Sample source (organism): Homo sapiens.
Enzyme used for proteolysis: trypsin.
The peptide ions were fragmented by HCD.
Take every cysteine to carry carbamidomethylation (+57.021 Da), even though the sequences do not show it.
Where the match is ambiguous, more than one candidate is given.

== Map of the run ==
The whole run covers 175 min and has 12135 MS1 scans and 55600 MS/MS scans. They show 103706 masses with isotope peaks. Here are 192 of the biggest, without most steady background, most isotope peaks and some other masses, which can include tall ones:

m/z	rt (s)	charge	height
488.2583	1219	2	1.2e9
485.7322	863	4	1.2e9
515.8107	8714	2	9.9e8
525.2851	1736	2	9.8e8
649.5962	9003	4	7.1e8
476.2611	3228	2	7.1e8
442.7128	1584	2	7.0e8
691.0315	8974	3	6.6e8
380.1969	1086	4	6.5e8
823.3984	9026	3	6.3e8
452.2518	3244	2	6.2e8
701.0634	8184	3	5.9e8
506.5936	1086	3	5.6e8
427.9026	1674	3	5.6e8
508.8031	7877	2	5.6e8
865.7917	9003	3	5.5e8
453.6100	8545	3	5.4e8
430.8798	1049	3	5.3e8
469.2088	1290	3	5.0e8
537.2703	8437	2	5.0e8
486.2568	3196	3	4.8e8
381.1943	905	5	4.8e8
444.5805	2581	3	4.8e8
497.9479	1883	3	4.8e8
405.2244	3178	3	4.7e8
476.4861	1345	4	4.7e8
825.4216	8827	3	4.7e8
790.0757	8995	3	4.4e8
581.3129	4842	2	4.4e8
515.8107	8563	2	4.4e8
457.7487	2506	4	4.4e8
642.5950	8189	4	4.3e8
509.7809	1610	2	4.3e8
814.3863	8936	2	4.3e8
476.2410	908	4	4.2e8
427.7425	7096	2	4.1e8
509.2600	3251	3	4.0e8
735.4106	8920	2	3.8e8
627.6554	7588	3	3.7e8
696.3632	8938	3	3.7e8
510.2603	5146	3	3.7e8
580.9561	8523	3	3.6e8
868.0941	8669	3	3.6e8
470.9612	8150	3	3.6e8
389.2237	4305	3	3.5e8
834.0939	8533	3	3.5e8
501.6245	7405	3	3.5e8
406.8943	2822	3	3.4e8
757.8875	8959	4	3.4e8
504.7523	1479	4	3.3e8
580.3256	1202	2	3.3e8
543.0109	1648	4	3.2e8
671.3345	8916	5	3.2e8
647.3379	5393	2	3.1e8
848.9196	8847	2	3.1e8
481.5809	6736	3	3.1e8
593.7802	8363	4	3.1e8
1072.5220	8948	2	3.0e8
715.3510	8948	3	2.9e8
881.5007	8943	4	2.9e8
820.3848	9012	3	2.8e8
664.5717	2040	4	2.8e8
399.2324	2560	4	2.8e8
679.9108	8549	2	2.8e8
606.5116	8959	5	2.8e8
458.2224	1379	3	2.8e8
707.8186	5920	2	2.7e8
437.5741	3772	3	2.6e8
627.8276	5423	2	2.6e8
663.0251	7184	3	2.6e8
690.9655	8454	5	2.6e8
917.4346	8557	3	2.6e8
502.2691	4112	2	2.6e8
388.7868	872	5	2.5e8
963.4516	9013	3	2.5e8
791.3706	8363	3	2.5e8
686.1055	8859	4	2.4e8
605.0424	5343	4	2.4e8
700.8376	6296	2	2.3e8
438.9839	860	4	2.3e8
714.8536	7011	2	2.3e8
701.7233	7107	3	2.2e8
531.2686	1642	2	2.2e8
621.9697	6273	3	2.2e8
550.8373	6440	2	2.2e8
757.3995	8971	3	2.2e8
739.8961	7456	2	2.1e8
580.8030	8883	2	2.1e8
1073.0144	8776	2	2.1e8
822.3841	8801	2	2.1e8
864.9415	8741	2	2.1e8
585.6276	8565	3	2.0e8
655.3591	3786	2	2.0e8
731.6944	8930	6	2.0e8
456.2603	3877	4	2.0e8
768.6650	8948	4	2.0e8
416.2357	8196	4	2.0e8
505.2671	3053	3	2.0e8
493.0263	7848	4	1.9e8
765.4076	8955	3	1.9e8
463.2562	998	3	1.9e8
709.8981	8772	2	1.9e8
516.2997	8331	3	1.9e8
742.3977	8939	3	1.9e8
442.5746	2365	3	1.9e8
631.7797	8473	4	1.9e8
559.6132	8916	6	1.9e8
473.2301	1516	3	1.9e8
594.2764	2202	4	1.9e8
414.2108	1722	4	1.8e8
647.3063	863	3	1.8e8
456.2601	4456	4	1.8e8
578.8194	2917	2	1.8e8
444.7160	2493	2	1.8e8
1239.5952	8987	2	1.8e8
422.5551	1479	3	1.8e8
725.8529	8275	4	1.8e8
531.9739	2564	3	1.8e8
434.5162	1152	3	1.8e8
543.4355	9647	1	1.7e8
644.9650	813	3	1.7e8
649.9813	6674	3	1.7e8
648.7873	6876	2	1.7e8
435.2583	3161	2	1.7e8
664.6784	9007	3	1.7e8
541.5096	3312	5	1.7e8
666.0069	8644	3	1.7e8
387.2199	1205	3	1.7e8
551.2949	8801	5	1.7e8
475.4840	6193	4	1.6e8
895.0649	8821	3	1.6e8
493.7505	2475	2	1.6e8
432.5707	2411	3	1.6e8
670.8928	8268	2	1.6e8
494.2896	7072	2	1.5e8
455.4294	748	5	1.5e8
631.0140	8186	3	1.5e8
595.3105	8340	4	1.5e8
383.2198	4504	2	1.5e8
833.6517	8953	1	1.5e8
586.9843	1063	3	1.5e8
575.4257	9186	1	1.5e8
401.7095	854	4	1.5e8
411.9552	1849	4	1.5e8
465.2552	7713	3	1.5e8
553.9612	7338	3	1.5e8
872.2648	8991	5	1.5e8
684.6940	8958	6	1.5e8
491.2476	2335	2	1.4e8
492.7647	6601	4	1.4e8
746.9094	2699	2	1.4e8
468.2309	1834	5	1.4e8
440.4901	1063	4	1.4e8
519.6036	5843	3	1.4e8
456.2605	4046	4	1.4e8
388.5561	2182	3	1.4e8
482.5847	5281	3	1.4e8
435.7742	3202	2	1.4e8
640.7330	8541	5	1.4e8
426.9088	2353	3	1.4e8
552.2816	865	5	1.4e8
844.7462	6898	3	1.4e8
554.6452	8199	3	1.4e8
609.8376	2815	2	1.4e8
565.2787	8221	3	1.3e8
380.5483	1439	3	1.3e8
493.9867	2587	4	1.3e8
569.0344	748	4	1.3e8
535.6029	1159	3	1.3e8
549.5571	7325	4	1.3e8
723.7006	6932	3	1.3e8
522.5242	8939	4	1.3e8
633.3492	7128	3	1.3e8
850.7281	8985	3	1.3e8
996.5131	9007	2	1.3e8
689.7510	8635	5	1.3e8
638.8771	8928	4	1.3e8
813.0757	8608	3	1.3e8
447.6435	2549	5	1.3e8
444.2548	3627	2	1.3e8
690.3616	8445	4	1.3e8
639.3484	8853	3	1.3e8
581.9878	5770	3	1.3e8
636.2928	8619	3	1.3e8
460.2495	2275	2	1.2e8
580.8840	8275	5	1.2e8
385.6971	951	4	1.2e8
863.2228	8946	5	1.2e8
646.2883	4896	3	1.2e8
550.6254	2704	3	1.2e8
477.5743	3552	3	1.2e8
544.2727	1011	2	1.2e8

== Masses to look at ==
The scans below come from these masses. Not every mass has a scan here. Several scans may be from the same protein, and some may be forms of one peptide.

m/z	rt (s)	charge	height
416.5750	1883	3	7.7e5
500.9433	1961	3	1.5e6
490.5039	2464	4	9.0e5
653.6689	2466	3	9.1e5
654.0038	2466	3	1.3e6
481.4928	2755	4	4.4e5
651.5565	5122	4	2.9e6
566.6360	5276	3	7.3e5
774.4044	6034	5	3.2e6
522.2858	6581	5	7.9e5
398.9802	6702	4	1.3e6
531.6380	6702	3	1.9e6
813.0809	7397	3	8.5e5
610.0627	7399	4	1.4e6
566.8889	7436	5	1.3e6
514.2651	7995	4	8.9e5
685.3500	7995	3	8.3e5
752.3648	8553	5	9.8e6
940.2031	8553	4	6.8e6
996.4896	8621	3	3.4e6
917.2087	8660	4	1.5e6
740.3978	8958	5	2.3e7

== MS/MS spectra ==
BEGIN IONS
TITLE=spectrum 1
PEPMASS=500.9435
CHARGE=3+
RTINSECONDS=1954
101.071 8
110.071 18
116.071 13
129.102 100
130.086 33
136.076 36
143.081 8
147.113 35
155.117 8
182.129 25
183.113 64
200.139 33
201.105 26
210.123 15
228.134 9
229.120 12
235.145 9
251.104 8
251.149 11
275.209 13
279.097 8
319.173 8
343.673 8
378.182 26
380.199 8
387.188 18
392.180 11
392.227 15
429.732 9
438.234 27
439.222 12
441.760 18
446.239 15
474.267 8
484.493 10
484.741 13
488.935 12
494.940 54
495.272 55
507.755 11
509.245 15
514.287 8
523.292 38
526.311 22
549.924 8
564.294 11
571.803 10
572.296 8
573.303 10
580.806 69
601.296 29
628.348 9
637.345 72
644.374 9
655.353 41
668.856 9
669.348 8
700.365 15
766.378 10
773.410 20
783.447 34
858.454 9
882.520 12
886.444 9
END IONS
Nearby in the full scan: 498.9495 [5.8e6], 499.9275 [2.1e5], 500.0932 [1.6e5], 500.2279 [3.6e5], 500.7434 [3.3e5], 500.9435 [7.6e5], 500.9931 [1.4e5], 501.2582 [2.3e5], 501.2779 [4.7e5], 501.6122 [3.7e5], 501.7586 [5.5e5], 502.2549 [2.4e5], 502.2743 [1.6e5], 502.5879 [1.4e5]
What it could be: {"QVLDYVKEGGHKK": "99%"}
Source protein: FERM, ARHGEF and pleckstrin domain-containing protein 1 (FARP1, Q9Y4F1)
Matched peaks: 147.113 y1, 275.209 y2, 235.145 y4 2+, 526.311 y5, 655.353 y6, 783.447 y7, 392.227 y7 2+, 882.520 y8, 441.760 y8 2+, 523.292 y9 2+, 580.806 y10 2+, 637.345 y11 2+, 228.134 b2, 129.102 y1-H2O, 130.086 y1-NH3, 319.173 y6-H2O 2+, 514.287 y9-H2O 2+, 571.803 y10-H2O 2+, 572.296 y10-NH3 2+, 628.348 y11-H2O 2+, 210.123 b2-H2O, 438.234 b4-H2O, 439.222 b4-NH3, 601.296 b5-H2O, 700.365 b6-H2O, 668.856 b12-H2O 2+, 669.348 b12-NH3 2+, 101.071 a1, 200.139 a2, 494.940 precursor-H2O 3+, 495.272 precursor-NH3 3+, 229.120 internal LD, 251.104 internal DY-CO, 279.097 internal DY, 392.180 internal LDY, 110.071 immonium H, 136.076 immonium Y

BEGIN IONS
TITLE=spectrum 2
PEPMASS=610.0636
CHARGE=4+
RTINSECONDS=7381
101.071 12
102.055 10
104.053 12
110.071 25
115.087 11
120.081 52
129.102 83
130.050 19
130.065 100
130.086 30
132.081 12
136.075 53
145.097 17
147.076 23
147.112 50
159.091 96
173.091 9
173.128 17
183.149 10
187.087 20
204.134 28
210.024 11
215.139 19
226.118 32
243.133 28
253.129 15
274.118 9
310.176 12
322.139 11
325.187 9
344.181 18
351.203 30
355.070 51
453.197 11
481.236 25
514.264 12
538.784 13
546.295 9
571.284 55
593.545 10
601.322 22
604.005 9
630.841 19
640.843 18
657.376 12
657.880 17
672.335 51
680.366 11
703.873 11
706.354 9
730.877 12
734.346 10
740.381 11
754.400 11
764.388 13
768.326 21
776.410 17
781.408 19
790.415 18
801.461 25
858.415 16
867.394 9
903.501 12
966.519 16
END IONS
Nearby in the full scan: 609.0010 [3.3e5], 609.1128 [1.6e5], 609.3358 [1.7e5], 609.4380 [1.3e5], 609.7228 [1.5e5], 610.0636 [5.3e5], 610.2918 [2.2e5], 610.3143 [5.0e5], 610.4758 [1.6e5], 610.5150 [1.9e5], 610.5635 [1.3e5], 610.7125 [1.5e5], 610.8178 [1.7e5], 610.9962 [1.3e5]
What it could be: {"LETVKEKPPEEPTTWTGYFGK": "99%"}
Source protein: WD repeat domain phosphoinositide-interacting protein 2 (WIPI2, Q9Y4P8)
Matched peaks: 147.112 y1, 204.134 y2, 351.203 y3, 514.264 y4, 571.284 y5, 672.335 y6, 858.415 y7, 243.133 b2, 344.181 b3, 640.843 b11 2+, 790.415 b14 2+, 764.388 b20 3+, 129.102 y1-H2O, 130.086 y1-NH3, 680.366 b12-H2O 2+, 730.877 b13-H2O 2+, 781.408 b14-H2O 2+, 215.139 a2, 322.139 internal TGY, 453.197 internal PPEE, 102.055 immonium E, 120.081 immonium F, 136.075 immonium Y, 159.091 immonium W

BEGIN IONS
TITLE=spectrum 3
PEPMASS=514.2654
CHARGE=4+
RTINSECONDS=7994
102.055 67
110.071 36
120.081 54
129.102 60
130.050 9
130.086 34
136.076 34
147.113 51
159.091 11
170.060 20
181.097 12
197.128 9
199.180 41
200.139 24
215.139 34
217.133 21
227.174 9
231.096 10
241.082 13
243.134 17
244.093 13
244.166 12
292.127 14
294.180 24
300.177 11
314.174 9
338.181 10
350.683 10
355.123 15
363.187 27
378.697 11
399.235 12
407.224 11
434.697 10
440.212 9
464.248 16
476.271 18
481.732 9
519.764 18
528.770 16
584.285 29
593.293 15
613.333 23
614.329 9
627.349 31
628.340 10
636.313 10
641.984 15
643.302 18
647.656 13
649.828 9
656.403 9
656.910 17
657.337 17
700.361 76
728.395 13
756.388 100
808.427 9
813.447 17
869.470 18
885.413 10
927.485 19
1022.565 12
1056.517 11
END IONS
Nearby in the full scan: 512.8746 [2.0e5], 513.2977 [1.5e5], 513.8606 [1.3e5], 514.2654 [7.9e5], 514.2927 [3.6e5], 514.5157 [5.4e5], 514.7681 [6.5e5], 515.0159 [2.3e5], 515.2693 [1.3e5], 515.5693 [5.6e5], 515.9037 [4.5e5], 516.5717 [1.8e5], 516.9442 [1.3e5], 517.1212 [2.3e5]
What it could be: {"LERVEELEENISHLSEK": "99%"}
Source protein: Formin-like protein 2 (FMNL2, Q96PY5)
Matched peaks: 147.113 y1, 363.187 y3, 476.271 y4, 613.333 y5, 700.361 y6, 350.683 y6 2+, 813.447 y7, 407.224 y7 2+, 927.485 y8, 464.248 y8 2+, 528.770 y9 2+, 593.293 y10 2+, 649.828 y11 2+, 647.656 y16 3+, 243.134 b2, 399.235 b3, 627.349 b5, 314.174 b5 2+, 756.388 b6, 378.697 b6 2+, 869.470 b7, 129.102 y1-H2O, 130.086 y1-NH3, 519.764 y9-H2O 2+, 584.285 y10-H2O 2+, 215.139 a2, 728.395 a6, 244.093 internal EN, 338.181 internal ISH, 102.055 immonium E, 110.071 immonium H

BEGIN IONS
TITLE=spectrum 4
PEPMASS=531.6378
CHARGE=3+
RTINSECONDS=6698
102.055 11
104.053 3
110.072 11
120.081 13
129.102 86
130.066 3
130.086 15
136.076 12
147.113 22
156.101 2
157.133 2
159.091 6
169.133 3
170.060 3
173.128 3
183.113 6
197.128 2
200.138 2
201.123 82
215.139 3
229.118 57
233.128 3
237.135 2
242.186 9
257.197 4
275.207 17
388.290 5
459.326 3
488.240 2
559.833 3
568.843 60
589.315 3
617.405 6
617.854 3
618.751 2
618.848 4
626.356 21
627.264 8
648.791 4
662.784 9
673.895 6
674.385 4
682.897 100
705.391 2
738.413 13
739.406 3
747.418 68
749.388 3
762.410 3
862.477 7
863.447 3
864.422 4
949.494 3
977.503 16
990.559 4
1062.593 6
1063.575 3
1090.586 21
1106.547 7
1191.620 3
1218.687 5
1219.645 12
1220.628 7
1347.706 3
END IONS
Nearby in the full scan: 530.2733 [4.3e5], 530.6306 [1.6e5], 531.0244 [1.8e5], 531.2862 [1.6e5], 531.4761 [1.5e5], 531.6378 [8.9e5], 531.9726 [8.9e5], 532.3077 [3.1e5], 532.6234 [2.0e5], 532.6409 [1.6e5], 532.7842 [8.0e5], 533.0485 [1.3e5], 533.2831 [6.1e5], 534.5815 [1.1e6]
What it could be: {"VELDSRYLSAALKK": "99%"}
Source protein: BAR/IMD domain-containing adapter protein 2 (BAIAP2, Q9UQB8)
Matched peaks: 147.113 y1, 275.207 y2, 388.290 y3, 459.326 y4, 568.843 y10 2+, 626.356 y11 2+, 682.897 y12 2+, 747.418 y13 2+, 229.118 b2, 129.102 y1-H2O, 130.086 y1-NH3, 257.197 y2-H2O, 559.833 y10-H2O 2+, 673.895 y12-H2O 2+, 674.385 y12-NH3 2+, 738.413 y13-H2O 2+, 201.123 a2, 242.186 internal LK, 102.055 immonium E, 136.076 immonium Y

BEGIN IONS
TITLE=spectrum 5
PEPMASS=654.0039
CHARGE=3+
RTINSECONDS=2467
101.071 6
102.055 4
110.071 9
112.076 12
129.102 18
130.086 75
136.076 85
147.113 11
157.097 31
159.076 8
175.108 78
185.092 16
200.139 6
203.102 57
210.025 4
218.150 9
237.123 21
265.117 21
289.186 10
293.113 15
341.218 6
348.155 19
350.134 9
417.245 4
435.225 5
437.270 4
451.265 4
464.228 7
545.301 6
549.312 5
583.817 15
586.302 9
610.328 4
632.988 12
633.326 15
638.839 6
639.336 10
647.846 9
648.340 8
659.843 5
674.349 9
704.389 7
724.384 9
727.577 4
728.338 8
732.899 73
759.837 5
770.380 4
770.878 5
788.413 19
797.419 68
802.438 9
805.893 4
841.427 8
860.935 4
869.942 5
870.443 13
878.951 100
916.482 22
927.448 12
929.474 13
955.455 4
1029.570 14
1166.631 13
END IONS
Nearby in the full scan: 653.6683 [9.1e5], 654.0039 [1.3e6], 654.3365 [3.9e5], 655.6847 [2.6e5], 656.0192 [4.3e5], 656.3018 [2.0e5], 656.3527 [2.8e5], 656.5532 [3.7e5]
What it could be: {"TTYEGLQHLNKEQQAAK picked at isotope +1": "99%"}
Source protein: Protein FAM81A (FAM81A, Q8TBF8)
Matched peaks: 147.113 y1, 218.150 y2, 289.186 y3, 417.245 y4, 545.301 y5, 674.349 y6, 802.438 y7, 916.482 y8, 1029.570 y9, 1166.631 y10, 583.817 y10 2+, 647.846 y11 2+, 704.389 y12 2+, 732.899 y13 2+, 797.419 y14 2+, 878.951 y15 2+, 586.302 y15 3+, 929.474 y16 2+, 203.102 b2, 129.102 y1-H2O, 130.086 y1-NH3, 200.139 y2-H2O, 638.839 y11-H2O 2+, 639.336 y11-NH3 2+, 724.384 y13-NH3 2+, 788.413 y14-H2O 2+, 869.942 y15-H2O 2+, 870.443 y15-NH3 2+, 185.092 b2-H2O, 348.155 b3-H2O, 175.108 a2, 237.123 internal TY-CO, 265.117 internal TY, 293.113 internal YE, 350.134 internal YEG, 101.071 immonium Q, 102.055 immonium E, 110.071 immonium H, 136.076 immonium Y

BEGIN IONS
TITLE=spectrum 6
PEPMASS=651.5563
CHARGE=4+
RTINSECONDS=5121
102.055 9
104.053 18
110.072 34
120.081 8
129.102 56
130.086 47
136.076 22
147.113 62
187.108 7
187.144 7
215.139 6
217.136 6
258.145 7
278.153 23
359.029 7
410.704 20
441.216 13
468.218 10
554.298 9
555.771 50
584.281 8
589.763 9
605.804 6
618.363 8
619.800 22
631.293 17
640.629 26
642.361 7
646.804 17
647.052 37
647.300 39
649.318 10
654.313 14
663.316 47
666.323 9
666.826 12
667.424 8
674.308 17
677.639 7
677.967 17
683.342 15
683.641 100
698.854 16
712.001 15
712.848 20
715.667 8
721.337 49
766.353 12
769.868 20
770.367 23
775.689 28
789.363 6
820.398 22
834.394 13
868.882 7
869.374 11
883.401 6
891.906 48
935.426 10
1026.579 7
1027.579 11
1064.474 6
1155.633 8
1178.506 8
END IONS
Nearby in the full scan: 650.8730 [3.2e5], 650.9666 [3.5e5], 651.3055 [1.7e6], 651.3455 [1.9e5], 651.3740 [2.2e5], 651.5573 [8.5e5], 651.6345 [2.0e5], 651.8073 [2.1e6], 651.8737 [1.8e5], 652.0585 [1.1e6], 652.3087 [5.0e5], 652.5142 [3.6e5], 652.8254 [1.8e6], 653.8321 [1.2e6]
What it could be: {"RYTMSRSLDGASVNEN(+0.98)HEIYMK picked at isotope +1": "90%"}
Source protein: Isoform 2 of Band 4.1-like protein 3 (EPB41L3, Q9Y2J2-2) (or a close relative)
Matched peaks: 147.113 y1, 278.153 y2, 441.216 y3, 554.298 y4, 683.342 y5, 820.398 y6, 410.704 y6 2+, 935.426 y7, 468.218 y7 2+, 1064.474 y8, 1178.506 y9, 589.763 y9 2+, 555.771 b9 2+, 584.281 b10 2+, 619.800 b11 2+, 663.316 b12 2+, 712.848 b13 2+, 769.868 b14 2+, 834.394 b15 2+, 891.906 b16 2+, 640.629 b17 3+, 683.641 b18 3+, 721.337 b19 3+, 775.689 b20 3+, 129.102 y1-H2O, 130.086 y1-NH3, 654.313 b12-H2O 2+, 883.401 b16-NH3 2+, 646.804 precursor-H2O 4+, 647.052 precursor-NH3 4+, 187.108 internal SV, 258.145 internal ASV, 102.055 immonium E, 104.053 immonium M, 110.072 immonium H, 136.076 immonium Y, 647.300 precursor-NH3 4+ iso1, 770.367 b14 2+ iso1

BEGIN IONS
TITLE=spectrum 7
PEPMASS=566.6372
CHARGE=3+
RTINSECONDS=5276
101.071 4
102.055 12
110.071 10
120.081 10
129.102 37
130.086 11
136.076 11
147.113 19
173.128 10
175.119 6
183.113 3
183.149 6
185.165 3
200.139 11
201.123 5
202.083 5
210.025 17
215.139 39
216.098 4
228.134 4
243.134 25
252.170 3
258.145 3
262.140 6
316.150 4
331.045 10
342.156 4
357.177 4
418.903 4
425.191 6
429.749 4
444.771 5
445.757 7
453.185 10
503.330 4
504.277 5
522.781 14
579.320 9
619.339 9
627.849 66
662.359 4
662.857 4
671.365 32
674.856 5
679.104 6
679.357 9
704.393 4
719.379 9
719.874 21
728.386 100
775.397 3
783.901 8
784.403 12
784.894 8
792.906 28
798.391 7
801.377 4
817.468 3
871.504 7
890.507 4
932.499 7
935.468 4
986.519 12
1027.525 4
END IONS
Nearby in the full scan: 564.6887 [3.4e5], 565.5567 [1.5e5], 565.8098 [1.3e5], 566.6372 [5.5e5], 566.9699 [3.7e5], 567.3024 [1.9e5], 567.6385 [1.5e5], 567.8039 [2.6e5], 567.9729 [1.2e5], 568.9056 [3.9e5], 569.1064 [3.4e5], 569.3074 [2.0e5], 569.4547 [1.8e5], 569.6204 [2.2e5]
What it could be: {"LENSPLGEALRSGQAR": "99%"}
Source protein: OCIA domain-containing protein 1 (OCIAD1, Q9NX40)
Matched peaks: 175.119 y1, 429.749 y8 2+, 522.781 y10 2+, 579.320 y11 2+, 627.849 y12 2+, 671.365 y13 2+, 728.386 y14 2+, 792.906 y15 2+, 243.134 b2, 357.177 b3, 1027.525 y10-NH3, 619.339 y12-NH3 2+, 662.359 y13-H2O 2+, 719.379 y14-H2O 2+, 719.874 y14-NH3 2+, 783.901 y15-H2O 2+, 215.139 a2, 202.083 internal NS, 101.071 immonium Q, 102.055 immonium E, 662.857 y13-H2O 2+ iso1, 784.403 y15-H2O 2+ iso1

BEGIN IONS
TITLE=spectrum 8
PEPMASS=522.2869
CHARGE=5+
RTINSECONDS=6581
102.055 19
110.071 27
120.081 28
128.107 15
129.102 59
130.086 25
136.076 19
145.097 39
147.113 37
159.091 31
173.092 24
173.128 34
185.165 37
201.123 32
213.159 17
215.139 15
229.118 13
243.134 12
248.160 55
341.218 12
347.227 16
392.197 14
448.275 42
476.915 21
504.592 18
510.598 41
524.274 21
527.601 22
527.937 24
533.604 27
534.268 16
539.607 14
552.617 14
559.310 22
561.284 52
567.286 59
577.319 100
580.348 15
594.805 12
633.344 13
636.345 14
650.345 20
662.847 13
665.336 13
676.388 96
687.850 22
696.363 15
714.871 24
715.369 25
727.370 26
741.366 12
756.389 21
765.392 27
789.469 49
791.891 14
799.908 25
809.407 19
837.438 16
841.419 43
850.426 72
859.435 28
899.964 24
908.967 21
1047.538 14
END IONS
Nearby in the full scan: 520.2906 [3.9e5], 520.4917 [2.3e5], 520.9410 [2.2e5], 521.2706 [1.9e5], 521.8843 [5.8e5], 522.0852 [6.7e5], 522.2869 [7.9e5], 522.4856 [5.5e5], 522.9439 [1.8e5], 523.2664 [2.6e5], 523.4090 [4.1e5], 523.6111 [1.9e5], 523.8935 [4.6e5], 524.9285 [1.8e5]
What it could be: {"VTGPRLSGGHSLHETSTVLVETVTK picked at isotope +2": "99%"}
Source protein: Filamin-C (FLNC, Q14315)
Matched peaks: 147.113 y1, 248.160 y2, 347.227 y3, 448.275 y4, 577.319 y5, 676.388 y6, 789.469 y7, 201.123 b2, 650.345 b13 2+, 714.871 b14 2+, 476.915 b14 3+, 765.392 b15 2+, 510.598 b15 3+, 539.607 b16 3+, 859.435 b17 2+, 908.967 b18 2+, 129.102 y1-H2O, 130.086 y1-NH3, 559.310 y5-H2O, 756.389 b15-H2O 2+, 799.908 b16-H2O 2+, 850.426 b17-H2O 2+, 899.964 b18-H2O 2+, 173.128 a2, 185.165 internal VL-CO, 213.159 internal VL, 229.118 internal VE, 102.055 immonium E, 110.071 immonium H, 715.369 b14 2+ iso1

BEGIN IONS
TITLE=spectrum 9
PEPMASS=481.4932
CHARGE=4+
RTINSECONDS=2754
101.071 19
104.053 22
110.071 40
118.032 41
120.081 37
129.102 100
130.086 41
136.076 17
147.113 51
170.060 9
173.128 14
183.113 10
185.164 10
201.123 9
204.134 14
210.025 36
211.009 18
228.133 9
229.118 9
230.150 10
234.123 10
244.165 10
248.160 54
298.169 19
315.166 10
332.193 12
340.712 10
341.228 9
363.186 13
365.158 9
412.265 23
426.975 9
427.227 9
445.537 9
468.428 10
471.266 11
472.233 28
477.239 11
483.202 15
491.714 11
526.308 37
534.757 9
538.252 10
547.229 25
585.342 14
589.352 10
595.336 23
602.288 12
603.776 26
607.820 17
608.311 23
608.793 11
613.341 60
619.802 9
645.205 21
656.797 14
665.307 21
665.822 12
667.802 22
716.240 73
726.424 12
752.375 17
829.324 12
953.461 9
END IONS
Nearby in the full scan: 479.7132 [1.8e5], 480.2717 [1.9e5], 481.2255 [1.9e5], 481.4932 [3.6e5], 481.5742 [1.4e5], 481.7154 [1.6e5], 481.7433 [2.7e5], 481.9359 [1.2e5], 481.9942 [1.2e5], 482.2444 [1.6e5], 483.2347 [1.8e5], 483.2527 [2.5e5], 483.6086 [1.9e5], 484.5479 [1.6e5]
What it could be: {"MSHRDSNHQLQLLDTK": "90%"}
Source protein: Protein FAM81A (FAM81A, Q8TBF8)
Matched peaks: 147.113 y1, 248.160 y2, 363.186 y3, 589.352 y5, 426.975 y14 4+, 483.202 b8 2+, 547.229 b9 2+, 365.158 b9 3+, 603.776 b10 2+, 667.802 b11 2+, 445.537 b11 3+, 129.102 y1-H2O, 130.086 y1-NH3, 230.150 y2-H2O, 471.266 y8-NH3 2+, 477.239 precursor-NH3 4+, 101.071 immonium Q, 104.053 immonium M, 110.071 immonium H, 427.227 y14 4+ iso1

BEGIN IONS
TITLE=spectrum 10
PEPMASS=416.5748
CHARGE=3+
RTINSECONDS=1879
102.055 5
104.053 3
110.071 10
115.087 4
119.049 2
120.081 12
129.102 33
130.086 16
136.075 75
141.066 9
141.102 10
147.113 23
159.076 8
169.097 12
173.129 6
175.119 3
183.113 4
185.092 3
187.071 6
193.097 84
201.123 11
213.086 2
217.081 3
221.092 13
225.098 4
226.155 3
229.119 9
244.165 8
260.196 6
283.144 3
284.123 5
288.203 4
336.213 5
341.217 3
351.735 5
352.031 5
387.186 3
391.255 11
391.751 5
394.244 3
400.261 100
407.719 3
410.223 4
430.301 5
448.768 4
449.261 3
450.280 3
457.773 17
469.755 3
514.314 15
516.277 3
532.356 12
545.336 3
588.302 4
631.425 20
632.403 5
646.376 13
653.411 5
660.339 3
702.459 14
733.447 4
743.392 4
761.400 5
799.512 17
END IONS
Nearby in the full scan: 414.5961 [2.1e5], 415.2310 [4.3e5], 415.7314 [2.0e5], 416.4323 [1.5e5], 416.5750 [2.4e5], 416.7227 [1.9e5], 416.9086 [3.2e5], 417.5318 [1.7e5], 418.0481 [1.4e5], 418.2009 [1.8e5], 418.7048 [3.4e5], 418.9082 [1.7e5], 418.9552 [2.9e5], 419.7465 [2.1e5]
What it could be: {"GYLDPAVTRKK": "99%"}
Source protein: Formin-like protein 2 (FMNL2, Q96PY5)
Matched peaks: 147.113 y1, 532.356 y4, 631.425 y5, 702.459 y6, 351.735 y6 2+, 799.512 y7, 400.261 y7 2+, 457.773 y8 2+, 514.314 y9 2+, 221.092 b2, 129.102 y1-H2O, 130.086 y1-NH3, 391.255 y7-H2O 2+, 391.751 y7-NH3 2+, 448.768 y8-H2O 2+, 449.261 y8-NH3 2+, 193.097 a2, 141.102 internal PA-CO, 169.097 internal PA, 173.129 internal VT-CO, 183.113 internal VT-H2O, 185.092 internal DP-CO, 201.123 internal VT, 213.086 internal DP, 229.119 internal LD, 284.123 internal DPA, 653.411 internal PAVTRK, 136.075 immonium Y

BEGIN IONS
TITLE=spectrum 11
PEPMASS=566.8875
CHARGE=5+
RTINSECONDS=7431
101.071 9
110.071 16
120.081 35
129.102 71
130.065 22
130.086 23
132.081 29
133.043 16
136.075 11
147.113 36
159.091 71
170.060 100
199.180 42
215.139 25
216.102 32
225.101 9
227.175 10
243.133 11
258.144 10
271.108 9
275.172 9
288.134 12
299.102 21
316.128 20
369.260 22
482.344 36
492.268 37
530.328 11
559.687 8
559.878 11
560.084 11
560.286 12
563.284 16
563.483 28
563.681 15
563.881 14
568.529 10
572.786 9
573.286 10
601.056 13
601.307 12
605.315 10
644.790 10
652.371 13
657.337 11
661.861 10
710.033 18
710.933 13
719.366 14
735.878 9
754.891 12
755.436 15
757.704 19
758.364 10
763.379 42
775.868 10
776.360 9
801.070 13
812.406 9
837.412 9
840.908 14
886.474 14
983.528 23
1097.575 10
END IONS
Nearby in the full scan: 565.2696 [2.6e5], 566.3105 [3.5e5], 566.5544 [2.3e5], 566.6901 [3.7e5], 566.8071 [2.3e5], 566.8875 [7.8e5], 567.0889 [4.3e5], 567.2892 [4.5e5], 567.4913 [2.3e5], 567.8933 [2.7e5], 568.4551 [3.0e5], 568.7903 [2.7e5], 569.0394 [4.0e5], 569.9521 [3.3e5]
What it could be: {"WELICDQERFQVKNPPHTYIQK picked at isotope +1": "85%"}
Source protein: Formin-like protein 2 (FMNL2, Q96PY5)
Matched peaks: 147.113 y1, 275.172 y2, 652.371 y5, 886.474 y7, 983.528 y8, 492.268 y8 2+, 1097.575 y9, 710.033 y17 3+, 763.379 y18 3+, 801.070 y19 3+, 316.128 b2, 129.102 y1-H2O, 130.086 y1-NH3, 258.144 y2-NH3, 288.134 a2, 563.284 precursor-NH3 5+, 101.071 immonium Q, 110.071 immonium H, 120.081 immonium F, 133.043 immonium C(cam), 136.075 immonium Y, 159.091 immonium W, 563.483 precursor-NH3 5+ iso1, 563.681 precursor-NH3 5+ iso2, 563.881 precursor-NH3 5+ iso3

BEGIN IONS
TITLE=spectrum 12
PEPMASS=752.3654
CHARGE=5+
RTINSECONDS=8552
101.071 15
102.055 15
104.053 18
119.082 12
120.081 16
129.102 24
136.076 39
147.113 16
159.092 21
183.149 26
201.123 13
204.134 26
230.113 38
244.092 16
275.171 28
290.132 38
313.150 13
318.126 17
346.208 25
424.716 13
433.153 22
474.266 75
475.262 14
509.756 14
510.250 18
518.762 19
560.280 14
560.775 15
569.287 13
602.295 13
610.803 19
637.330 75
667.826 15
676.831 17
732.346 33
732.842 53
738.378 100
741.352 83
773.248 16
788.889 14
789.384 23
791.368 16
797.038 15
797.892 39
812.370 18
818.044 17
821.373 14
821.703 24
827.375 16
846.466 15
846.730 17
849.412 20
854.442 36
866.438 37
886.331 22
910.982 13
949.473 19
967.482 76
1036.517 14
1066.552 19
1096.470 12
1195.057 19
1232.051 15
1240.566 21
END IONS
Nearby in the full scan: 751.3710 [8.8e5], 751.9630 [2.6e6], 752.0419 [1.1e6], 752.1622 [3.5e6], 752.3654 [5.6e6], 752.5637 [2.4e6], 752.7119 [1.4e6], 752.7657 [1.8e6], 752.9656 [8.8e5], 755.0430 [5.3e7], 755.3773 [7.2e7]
What it could be: {"QHRLDGSLETTNEILDSASHDCPLVTQTYGAAAGK picked at isotope +2": "99%"}
Source protein: WD repeat domain phosphoinositide-interacting protein 2 (WIPI2, Q9Y4P8)
Matched peaks: 147.113 y1, 204.134 y2, 275.171 y3, 346.208 y4, 474.266 y6, 637.330 y7, 738.378 y8, 866.438 y9, 967.482 y10, 1066.552 y11, 1036.517 b9, 518.762 b9 2+, 569.287 b10 2+, 676.831 b12 2+, 741.352 b13 2+, 797.892 b14 2+, 854.442 b15 2+, 1240.566 b22 2+, 827.375 b22 3+, 129.102 y1-H2O, 849.412 y9-NH3, 424.716 y9-H2O 2+, 949.473 y10-H2O, 509.756 b9-H2O 2+, 510.250 b9-NH3 2+, 560.280 b10-H2O 2+, 560.775 b10-NH3 2+, 610.803 b11-H2O 2+, 667.826 b12-H2O 2+, 732.346 b13-H2O 2+, 732.842 b13-NH3 2+, 788.889 b14-H2O 2+, 789.384 b14-NH3 2+, 1232.051 b22-NH3 2+, 101.071 a1, 201.123 internal SL, 230.113 internal TQ, 244.092 internal NE, 102.055 immonium E, 136.076 immonium Y

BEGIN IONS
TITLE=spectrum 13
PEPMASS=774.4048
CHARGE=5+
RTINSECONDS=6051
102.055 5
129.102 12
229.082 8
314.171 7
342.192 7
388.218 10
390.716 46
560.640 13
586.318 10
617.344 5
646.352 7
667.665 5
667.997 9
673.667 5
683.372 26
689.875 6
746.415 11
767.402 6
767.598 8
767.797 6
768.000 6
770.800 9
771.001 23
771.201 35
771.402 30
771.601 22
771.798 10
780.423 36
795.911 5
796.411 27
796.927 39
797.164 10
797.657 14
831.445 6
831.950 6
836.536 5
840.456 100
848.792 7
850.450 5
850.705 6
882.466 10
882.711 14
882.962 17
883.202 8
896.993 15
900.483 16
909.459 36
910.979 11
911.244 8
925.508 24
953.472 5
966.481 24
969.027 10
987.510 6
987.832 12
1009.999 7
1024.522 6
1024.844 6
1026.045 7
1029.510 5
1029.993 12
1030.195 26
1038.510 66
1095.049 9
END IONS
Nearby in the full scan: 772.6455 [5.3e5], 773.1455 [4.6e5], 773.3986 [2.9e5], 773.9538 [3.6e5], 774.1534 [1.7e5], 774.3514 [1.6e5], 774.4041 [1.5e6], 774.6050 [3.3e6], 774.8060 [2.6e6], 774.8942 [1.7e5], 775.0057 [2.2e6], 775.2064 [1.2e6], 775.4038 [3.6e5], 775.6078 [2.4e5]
What it could be: {"(+42.01)-GEIEQRPTPGSRLGAPENSGISTLERGQKPPPTPSGK": "90%"}
Source protein: FERM, ARHGEF and pleckstrin domain-containing protein 1 (FARP1, Q9Y4F1)
Matched peaks: 388.218 y4, 586.318 y6, 683.372 y7, 342.192 y7 2+, 780.423 y8, 390.716 y8 2+, 689.875 y13 2+, 746.415 y14 2+, 840.456 y16 2+, 560.640 y16 3+, 896.993 y17 2+, 925.508 y18 2+, 617.344 y18 3+, 969.027 y19 2+, 646.352 y19 3+, 1026.045 y20 2+, 229.082 b2, 953.472 b8, 796.411 b15 2+, 909.459 b17 2+, 966.481 b18 2+, 1009.999 b19 2+, 673.667 b19 3+, 1038.510 b20 2+, 1095.049 b21 2+, 1030.195 b29 3+, 129.102 y1-H2O, 831.445 y16-H2O 2+, 831.950 y16-NH3 2+, 1029.510 b20-H2O 2+, 1029.993 b20-NH3 2+, 314.171 a3, 770.800 precursor-H2O 5+, 771.001 precursor-NH3 5+, 102.055 immonium E, 771.201 precursor-NH3 5+ iso1, 771.402 precursor-NH3 5+ iso2, 771.601 precursor-NH3 5+ iso3

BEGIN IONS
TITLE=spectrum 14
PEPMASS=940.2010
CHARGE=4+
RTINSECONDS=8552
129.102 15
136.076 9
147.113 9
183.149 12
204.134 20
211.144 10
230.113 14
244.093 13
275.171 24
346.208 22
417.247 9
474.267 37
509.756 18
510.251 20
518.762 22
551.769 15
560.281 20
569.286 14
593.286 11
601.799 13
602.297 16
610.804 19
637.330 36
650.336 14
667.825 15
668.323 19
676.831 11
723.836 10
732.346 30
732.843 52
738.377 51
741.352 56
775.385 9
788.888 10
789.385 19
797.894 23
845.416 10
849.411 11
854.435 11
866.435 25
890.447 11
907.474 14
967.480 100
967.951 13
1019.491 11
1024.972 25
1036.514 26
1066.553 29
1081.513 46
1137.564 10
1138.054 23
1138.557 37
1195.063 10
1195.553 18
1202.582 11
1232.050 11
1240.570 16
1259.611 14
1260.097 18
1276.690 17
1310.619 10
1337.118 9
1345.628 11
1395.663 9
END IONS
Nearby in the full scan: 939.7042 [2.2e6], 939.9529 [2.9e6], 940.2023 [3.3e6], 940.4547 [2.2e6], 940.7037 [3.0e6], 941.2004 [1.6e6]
What it could be: {"QHRLDGSLETTNEILDSASHDCPLVTQTYGAAAGK picked at isotope +2": "99%"}
Source protein: WD repeat domain phosphoinositide-interacting protein 2 (WIPI2, Q9Y4P8)
Matched peaks: 147.113 y1, 204.134 y2, 275.171 y3, 346.208 y4, 417.247 y5, 474.267 y6, 637.330 y7, 738.377 y8, 866.435 y9, 967.480 y10, 1066.553 y11, 1276.690 y13, 1024.972 y20 2+, 1081.513 y21 2+, 1138.054 y22 2+, 1202.582 y23 2+, 650.336 b5, 907.474 b8, 1036.514 b9, 518.762 b9 2+, 1137.564 b10, 569.286 b10 2+, 676.831 b12 2+, 741.352 b13 2+, 797.894 b14 2+, 854.435 b15 2+, 1240.570 b22 2+, 1345.628 b24 2+, 129.102 y1-H2O, 849.411 y9-NH3, 890.447 b8-NH3, 1019.491 b9-NH3, 509.756 b9-H2O 2+, 510.251 b9-NH3 2+, 560.281 b10-H2O 2+, 610.804 b11-H2O 2+, 667.825 b12-H2O 2+, 668.323 b12-NH3 2+, 732.346 b13-H2O 2+, 732.843 b13-NH3 2+, 788.888 b14-H2O 2+, 789.385 b14-NH3 2+, 1232.050 b22-NH3 2+, 1337.118 b24-NH3 2+, 183.149 internal PL-CO, 211.144 internal PL, 230.113 internal TQ, 244.093 internal NE, 136.076 immonium Y, 1138.557 y22 2+ iso1

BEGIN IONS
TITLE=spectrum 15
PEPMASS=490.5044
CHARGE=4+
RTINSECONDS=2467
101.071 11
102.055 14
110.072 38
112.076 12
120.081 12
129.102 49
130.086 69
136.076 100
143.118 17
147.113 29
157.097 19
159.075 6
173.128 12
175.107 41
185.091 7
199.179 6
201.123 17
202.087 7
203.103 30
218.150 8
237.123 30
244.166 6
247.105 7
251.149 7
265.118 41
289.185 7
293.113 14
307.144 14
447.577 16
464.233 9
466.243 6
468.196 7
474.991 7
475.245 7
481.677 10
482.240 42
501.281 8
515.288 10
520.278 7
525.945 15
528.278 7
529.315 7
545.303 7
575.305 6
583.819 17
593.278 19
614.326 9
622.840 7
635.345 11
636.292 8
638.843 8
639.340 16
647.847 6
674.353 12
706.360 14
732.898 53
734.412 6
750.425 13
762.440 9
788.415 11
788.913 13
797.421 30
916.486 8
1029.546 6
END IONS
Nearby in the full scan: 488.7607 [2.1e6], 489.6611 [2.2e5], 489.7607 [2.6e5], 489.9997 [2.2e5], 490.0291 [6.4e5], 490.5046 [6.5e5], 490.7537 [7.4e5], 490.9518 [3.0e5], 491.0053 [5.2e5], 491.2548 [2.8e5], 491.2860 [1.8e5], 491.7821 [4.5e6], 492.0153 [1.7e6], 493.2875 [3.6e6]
What it could be: {"TTYEGLQHLNKEQQAAK": "99%"}
Source protein: Protein FAM81A (FAM81A, Q8TBF8)
Matched peaks: 147.113 y1, 218.150 y2, 289.185 y3, 545.303 y5, 674.353 y6, 916.486 y8, 515.288 y9 2+, 583.819 y10 2+, 647.847 y11 2+, 732.898 y13 2+, 797.421 y14 2+, 203.103 b2, 129.102 y1-H2O, 130.086 y1-NH3, 201.123 y2-NH3, 528.278 y5-NH3, 575.305 y10-NH3 2+, 638.843 y11-H2O 2+, 639.340 y11-NH3 2+, 788.415 y14-H2O 2+, 788.913 y14-NH3 2+, 185.091 b2-H2O, 175.107 a2, 237.123 internal TY-CO, 251.149 internal HL, 265.118 internal TY, 293.113 internal YE, 101.071 immonium Q, 102.055 immonium E, 110.072 immonium H, 136.076 immonium Y

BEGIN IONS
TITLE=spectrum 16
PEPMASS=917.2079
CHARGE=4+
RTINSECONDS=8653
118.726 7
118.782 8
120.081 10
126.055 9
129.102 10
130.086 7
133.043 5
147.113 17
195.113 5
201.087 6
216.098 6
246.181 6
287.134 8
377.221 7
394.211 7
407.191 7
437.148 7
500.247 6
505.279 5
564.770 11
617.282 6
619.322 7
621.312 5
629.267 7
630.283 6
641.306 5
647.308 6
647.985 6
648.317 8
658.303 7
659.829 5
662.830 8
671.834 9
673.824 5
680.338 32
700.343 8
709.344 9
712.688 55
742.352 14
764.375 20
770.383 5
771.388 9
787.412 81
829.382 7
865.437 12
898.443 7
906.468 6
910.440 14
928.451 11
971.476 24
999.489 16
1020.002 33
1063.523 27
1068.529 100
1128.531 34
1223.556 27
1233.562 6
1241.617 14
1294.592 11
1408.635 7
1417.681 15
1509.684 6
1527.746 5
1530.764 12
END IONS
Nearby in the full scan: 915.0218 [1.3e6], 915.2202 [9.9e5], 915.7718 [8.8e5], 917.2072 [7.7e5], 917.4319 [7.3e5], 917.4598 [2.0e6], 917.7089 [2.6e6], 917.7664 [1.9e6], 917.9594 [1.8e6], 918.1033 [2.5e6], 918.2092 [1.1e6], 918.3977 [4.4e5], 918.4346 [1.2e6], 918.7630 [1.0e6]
What it could be: {"SSSTGNLLDKDDLAIPPPDYGAASRAFPAQTASGFK": "90%"}
Source protein: BAR/IMD domain-containing adapter protein 2 (BAIAP2, Q9UQB8)
Matched peaks: 147.113 y1, 906.468 y9, 865.437 y17 2+, 971.476 y19 2+, 647.985 y19 3+, 1020.002 y20 2+, 680.338 y20 3+, 1068.529 y21 2+, 712.688 y21 3+, 1233.562 b12, 617.282 b12 2+, 673.824 b13 2+, 1417.681 b14, 709.344 b14 2+, 1530.764 b15, 129.102 y1-H2O, 130.086 y1-NH3, 700.343 b14-H2O 2+, 195.113 internal PP, 216.098 internal ASG, 287.134 internal GAAS, 407.191 internal PPPD, 120.081 immonium F, 648.317 y19 3+ iso1

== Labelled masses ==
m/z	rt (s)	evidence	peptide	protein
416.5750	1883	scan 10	GYLDPAVTRKK	FMNL2
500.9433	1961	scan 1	QVLDYVKEGGHKK	FARP1
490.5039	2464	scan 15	TTYEGLQHLNKEQQAAK	FAM81A
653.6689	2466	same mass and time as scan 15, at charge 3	TTYEGLQHLNKEQQAAK	FAM81A
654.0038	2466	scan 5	TTYEGLQHLNKEQQAAK picked at isotope +1	FAM81A
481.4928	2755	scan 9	MSHRDSNHQLQLLDTK	FAM81A
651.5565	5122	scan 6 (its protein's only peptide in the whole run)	RYTMSRSLDGASVNEN(+0.98)HEIYMK picked at isotope +1	EPB41L3 (or a close relative) (rests on one peptide)
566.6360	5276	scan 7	LENSPLGEALRSGQAR	OCIAD1
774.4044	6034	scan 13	(+42.01)-GEIEQRPTPGSRLGAPENSGISTLERGQKPPPTPSGK	FARP1
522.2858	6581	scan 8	VTGPRLSGGHSLHETSTVLVETVTK picked at isotope +2	FLNC
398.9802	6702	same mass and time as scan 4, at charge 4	VELDSRYLSAALKK	BAIAP2
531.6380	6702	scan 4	VELDSRYLSAALKK	BAIAP2
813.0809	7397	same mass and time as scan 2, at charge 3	LETVKEKPPEEPTTWTGYFGK	WIPI2
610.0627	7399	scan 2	LETVKEKPPEEPTTWTGYFGK	WIPI2
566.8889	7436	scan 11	WELICDQERFQVKNPPHTYIQK picked at isotope +1	FMNL2
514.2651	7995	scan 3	LERVEELEENISHLSEK	FMNL2
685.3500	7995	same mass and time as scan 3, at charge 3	LERVEELEENISHLSEK	FMNL2
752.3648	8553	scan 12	QHRLDGSLETTNEILDSASHDCPLVTQTYGAAAGK picked at isotope +2	WIPI2
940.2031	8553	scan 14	QHRLDGSLETTNEILDSASHDCPLVTQTYGAAAGK picked at isotope +2	WIPI2
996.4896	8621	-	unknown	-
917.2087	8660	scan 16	SSSTGNLLDKDDLAIPPPDYGAASRAFPAQTASGFK	BAIAP2
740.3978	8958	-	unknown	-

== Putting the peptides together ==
- Scans 1 and 13: 2 peptides of FERM, ARHGEF and pleckstrin domain-containing protein 1 (FARP1, Q9Y4F1). These scans cover residues 2-38 and 346-358 of its 1045 residues.
- Scans 2, 12 and 14: 2 peptides of WD repeat domain phosphoinositide-interacting protein 2 (WIPI2, Q9Y4P8). These scans cover residues 277-297 and 372-406 of its 454 residues.
- Scans 3, 10 and 11: 3 peptides of Formin-like protein 2 (FMNL2, Q96PY5). These scans cover residues 61-82, 85-95 and 392-408 of its 1086 residues.
- Scans 4 and 16: 2 peptides of BAR/IMD domain-containing adapter protein 2 (BAIAP2, Q9UQB8). These scans cover residues 109-122 and 452-487 of its 552 residues.
- Scans 5, 9 and 15: 2 peptides of Protein FAM81A (FAM81A, Q8TBF8). These scans cover residues 152-168 and 202-217 of its 368 residues.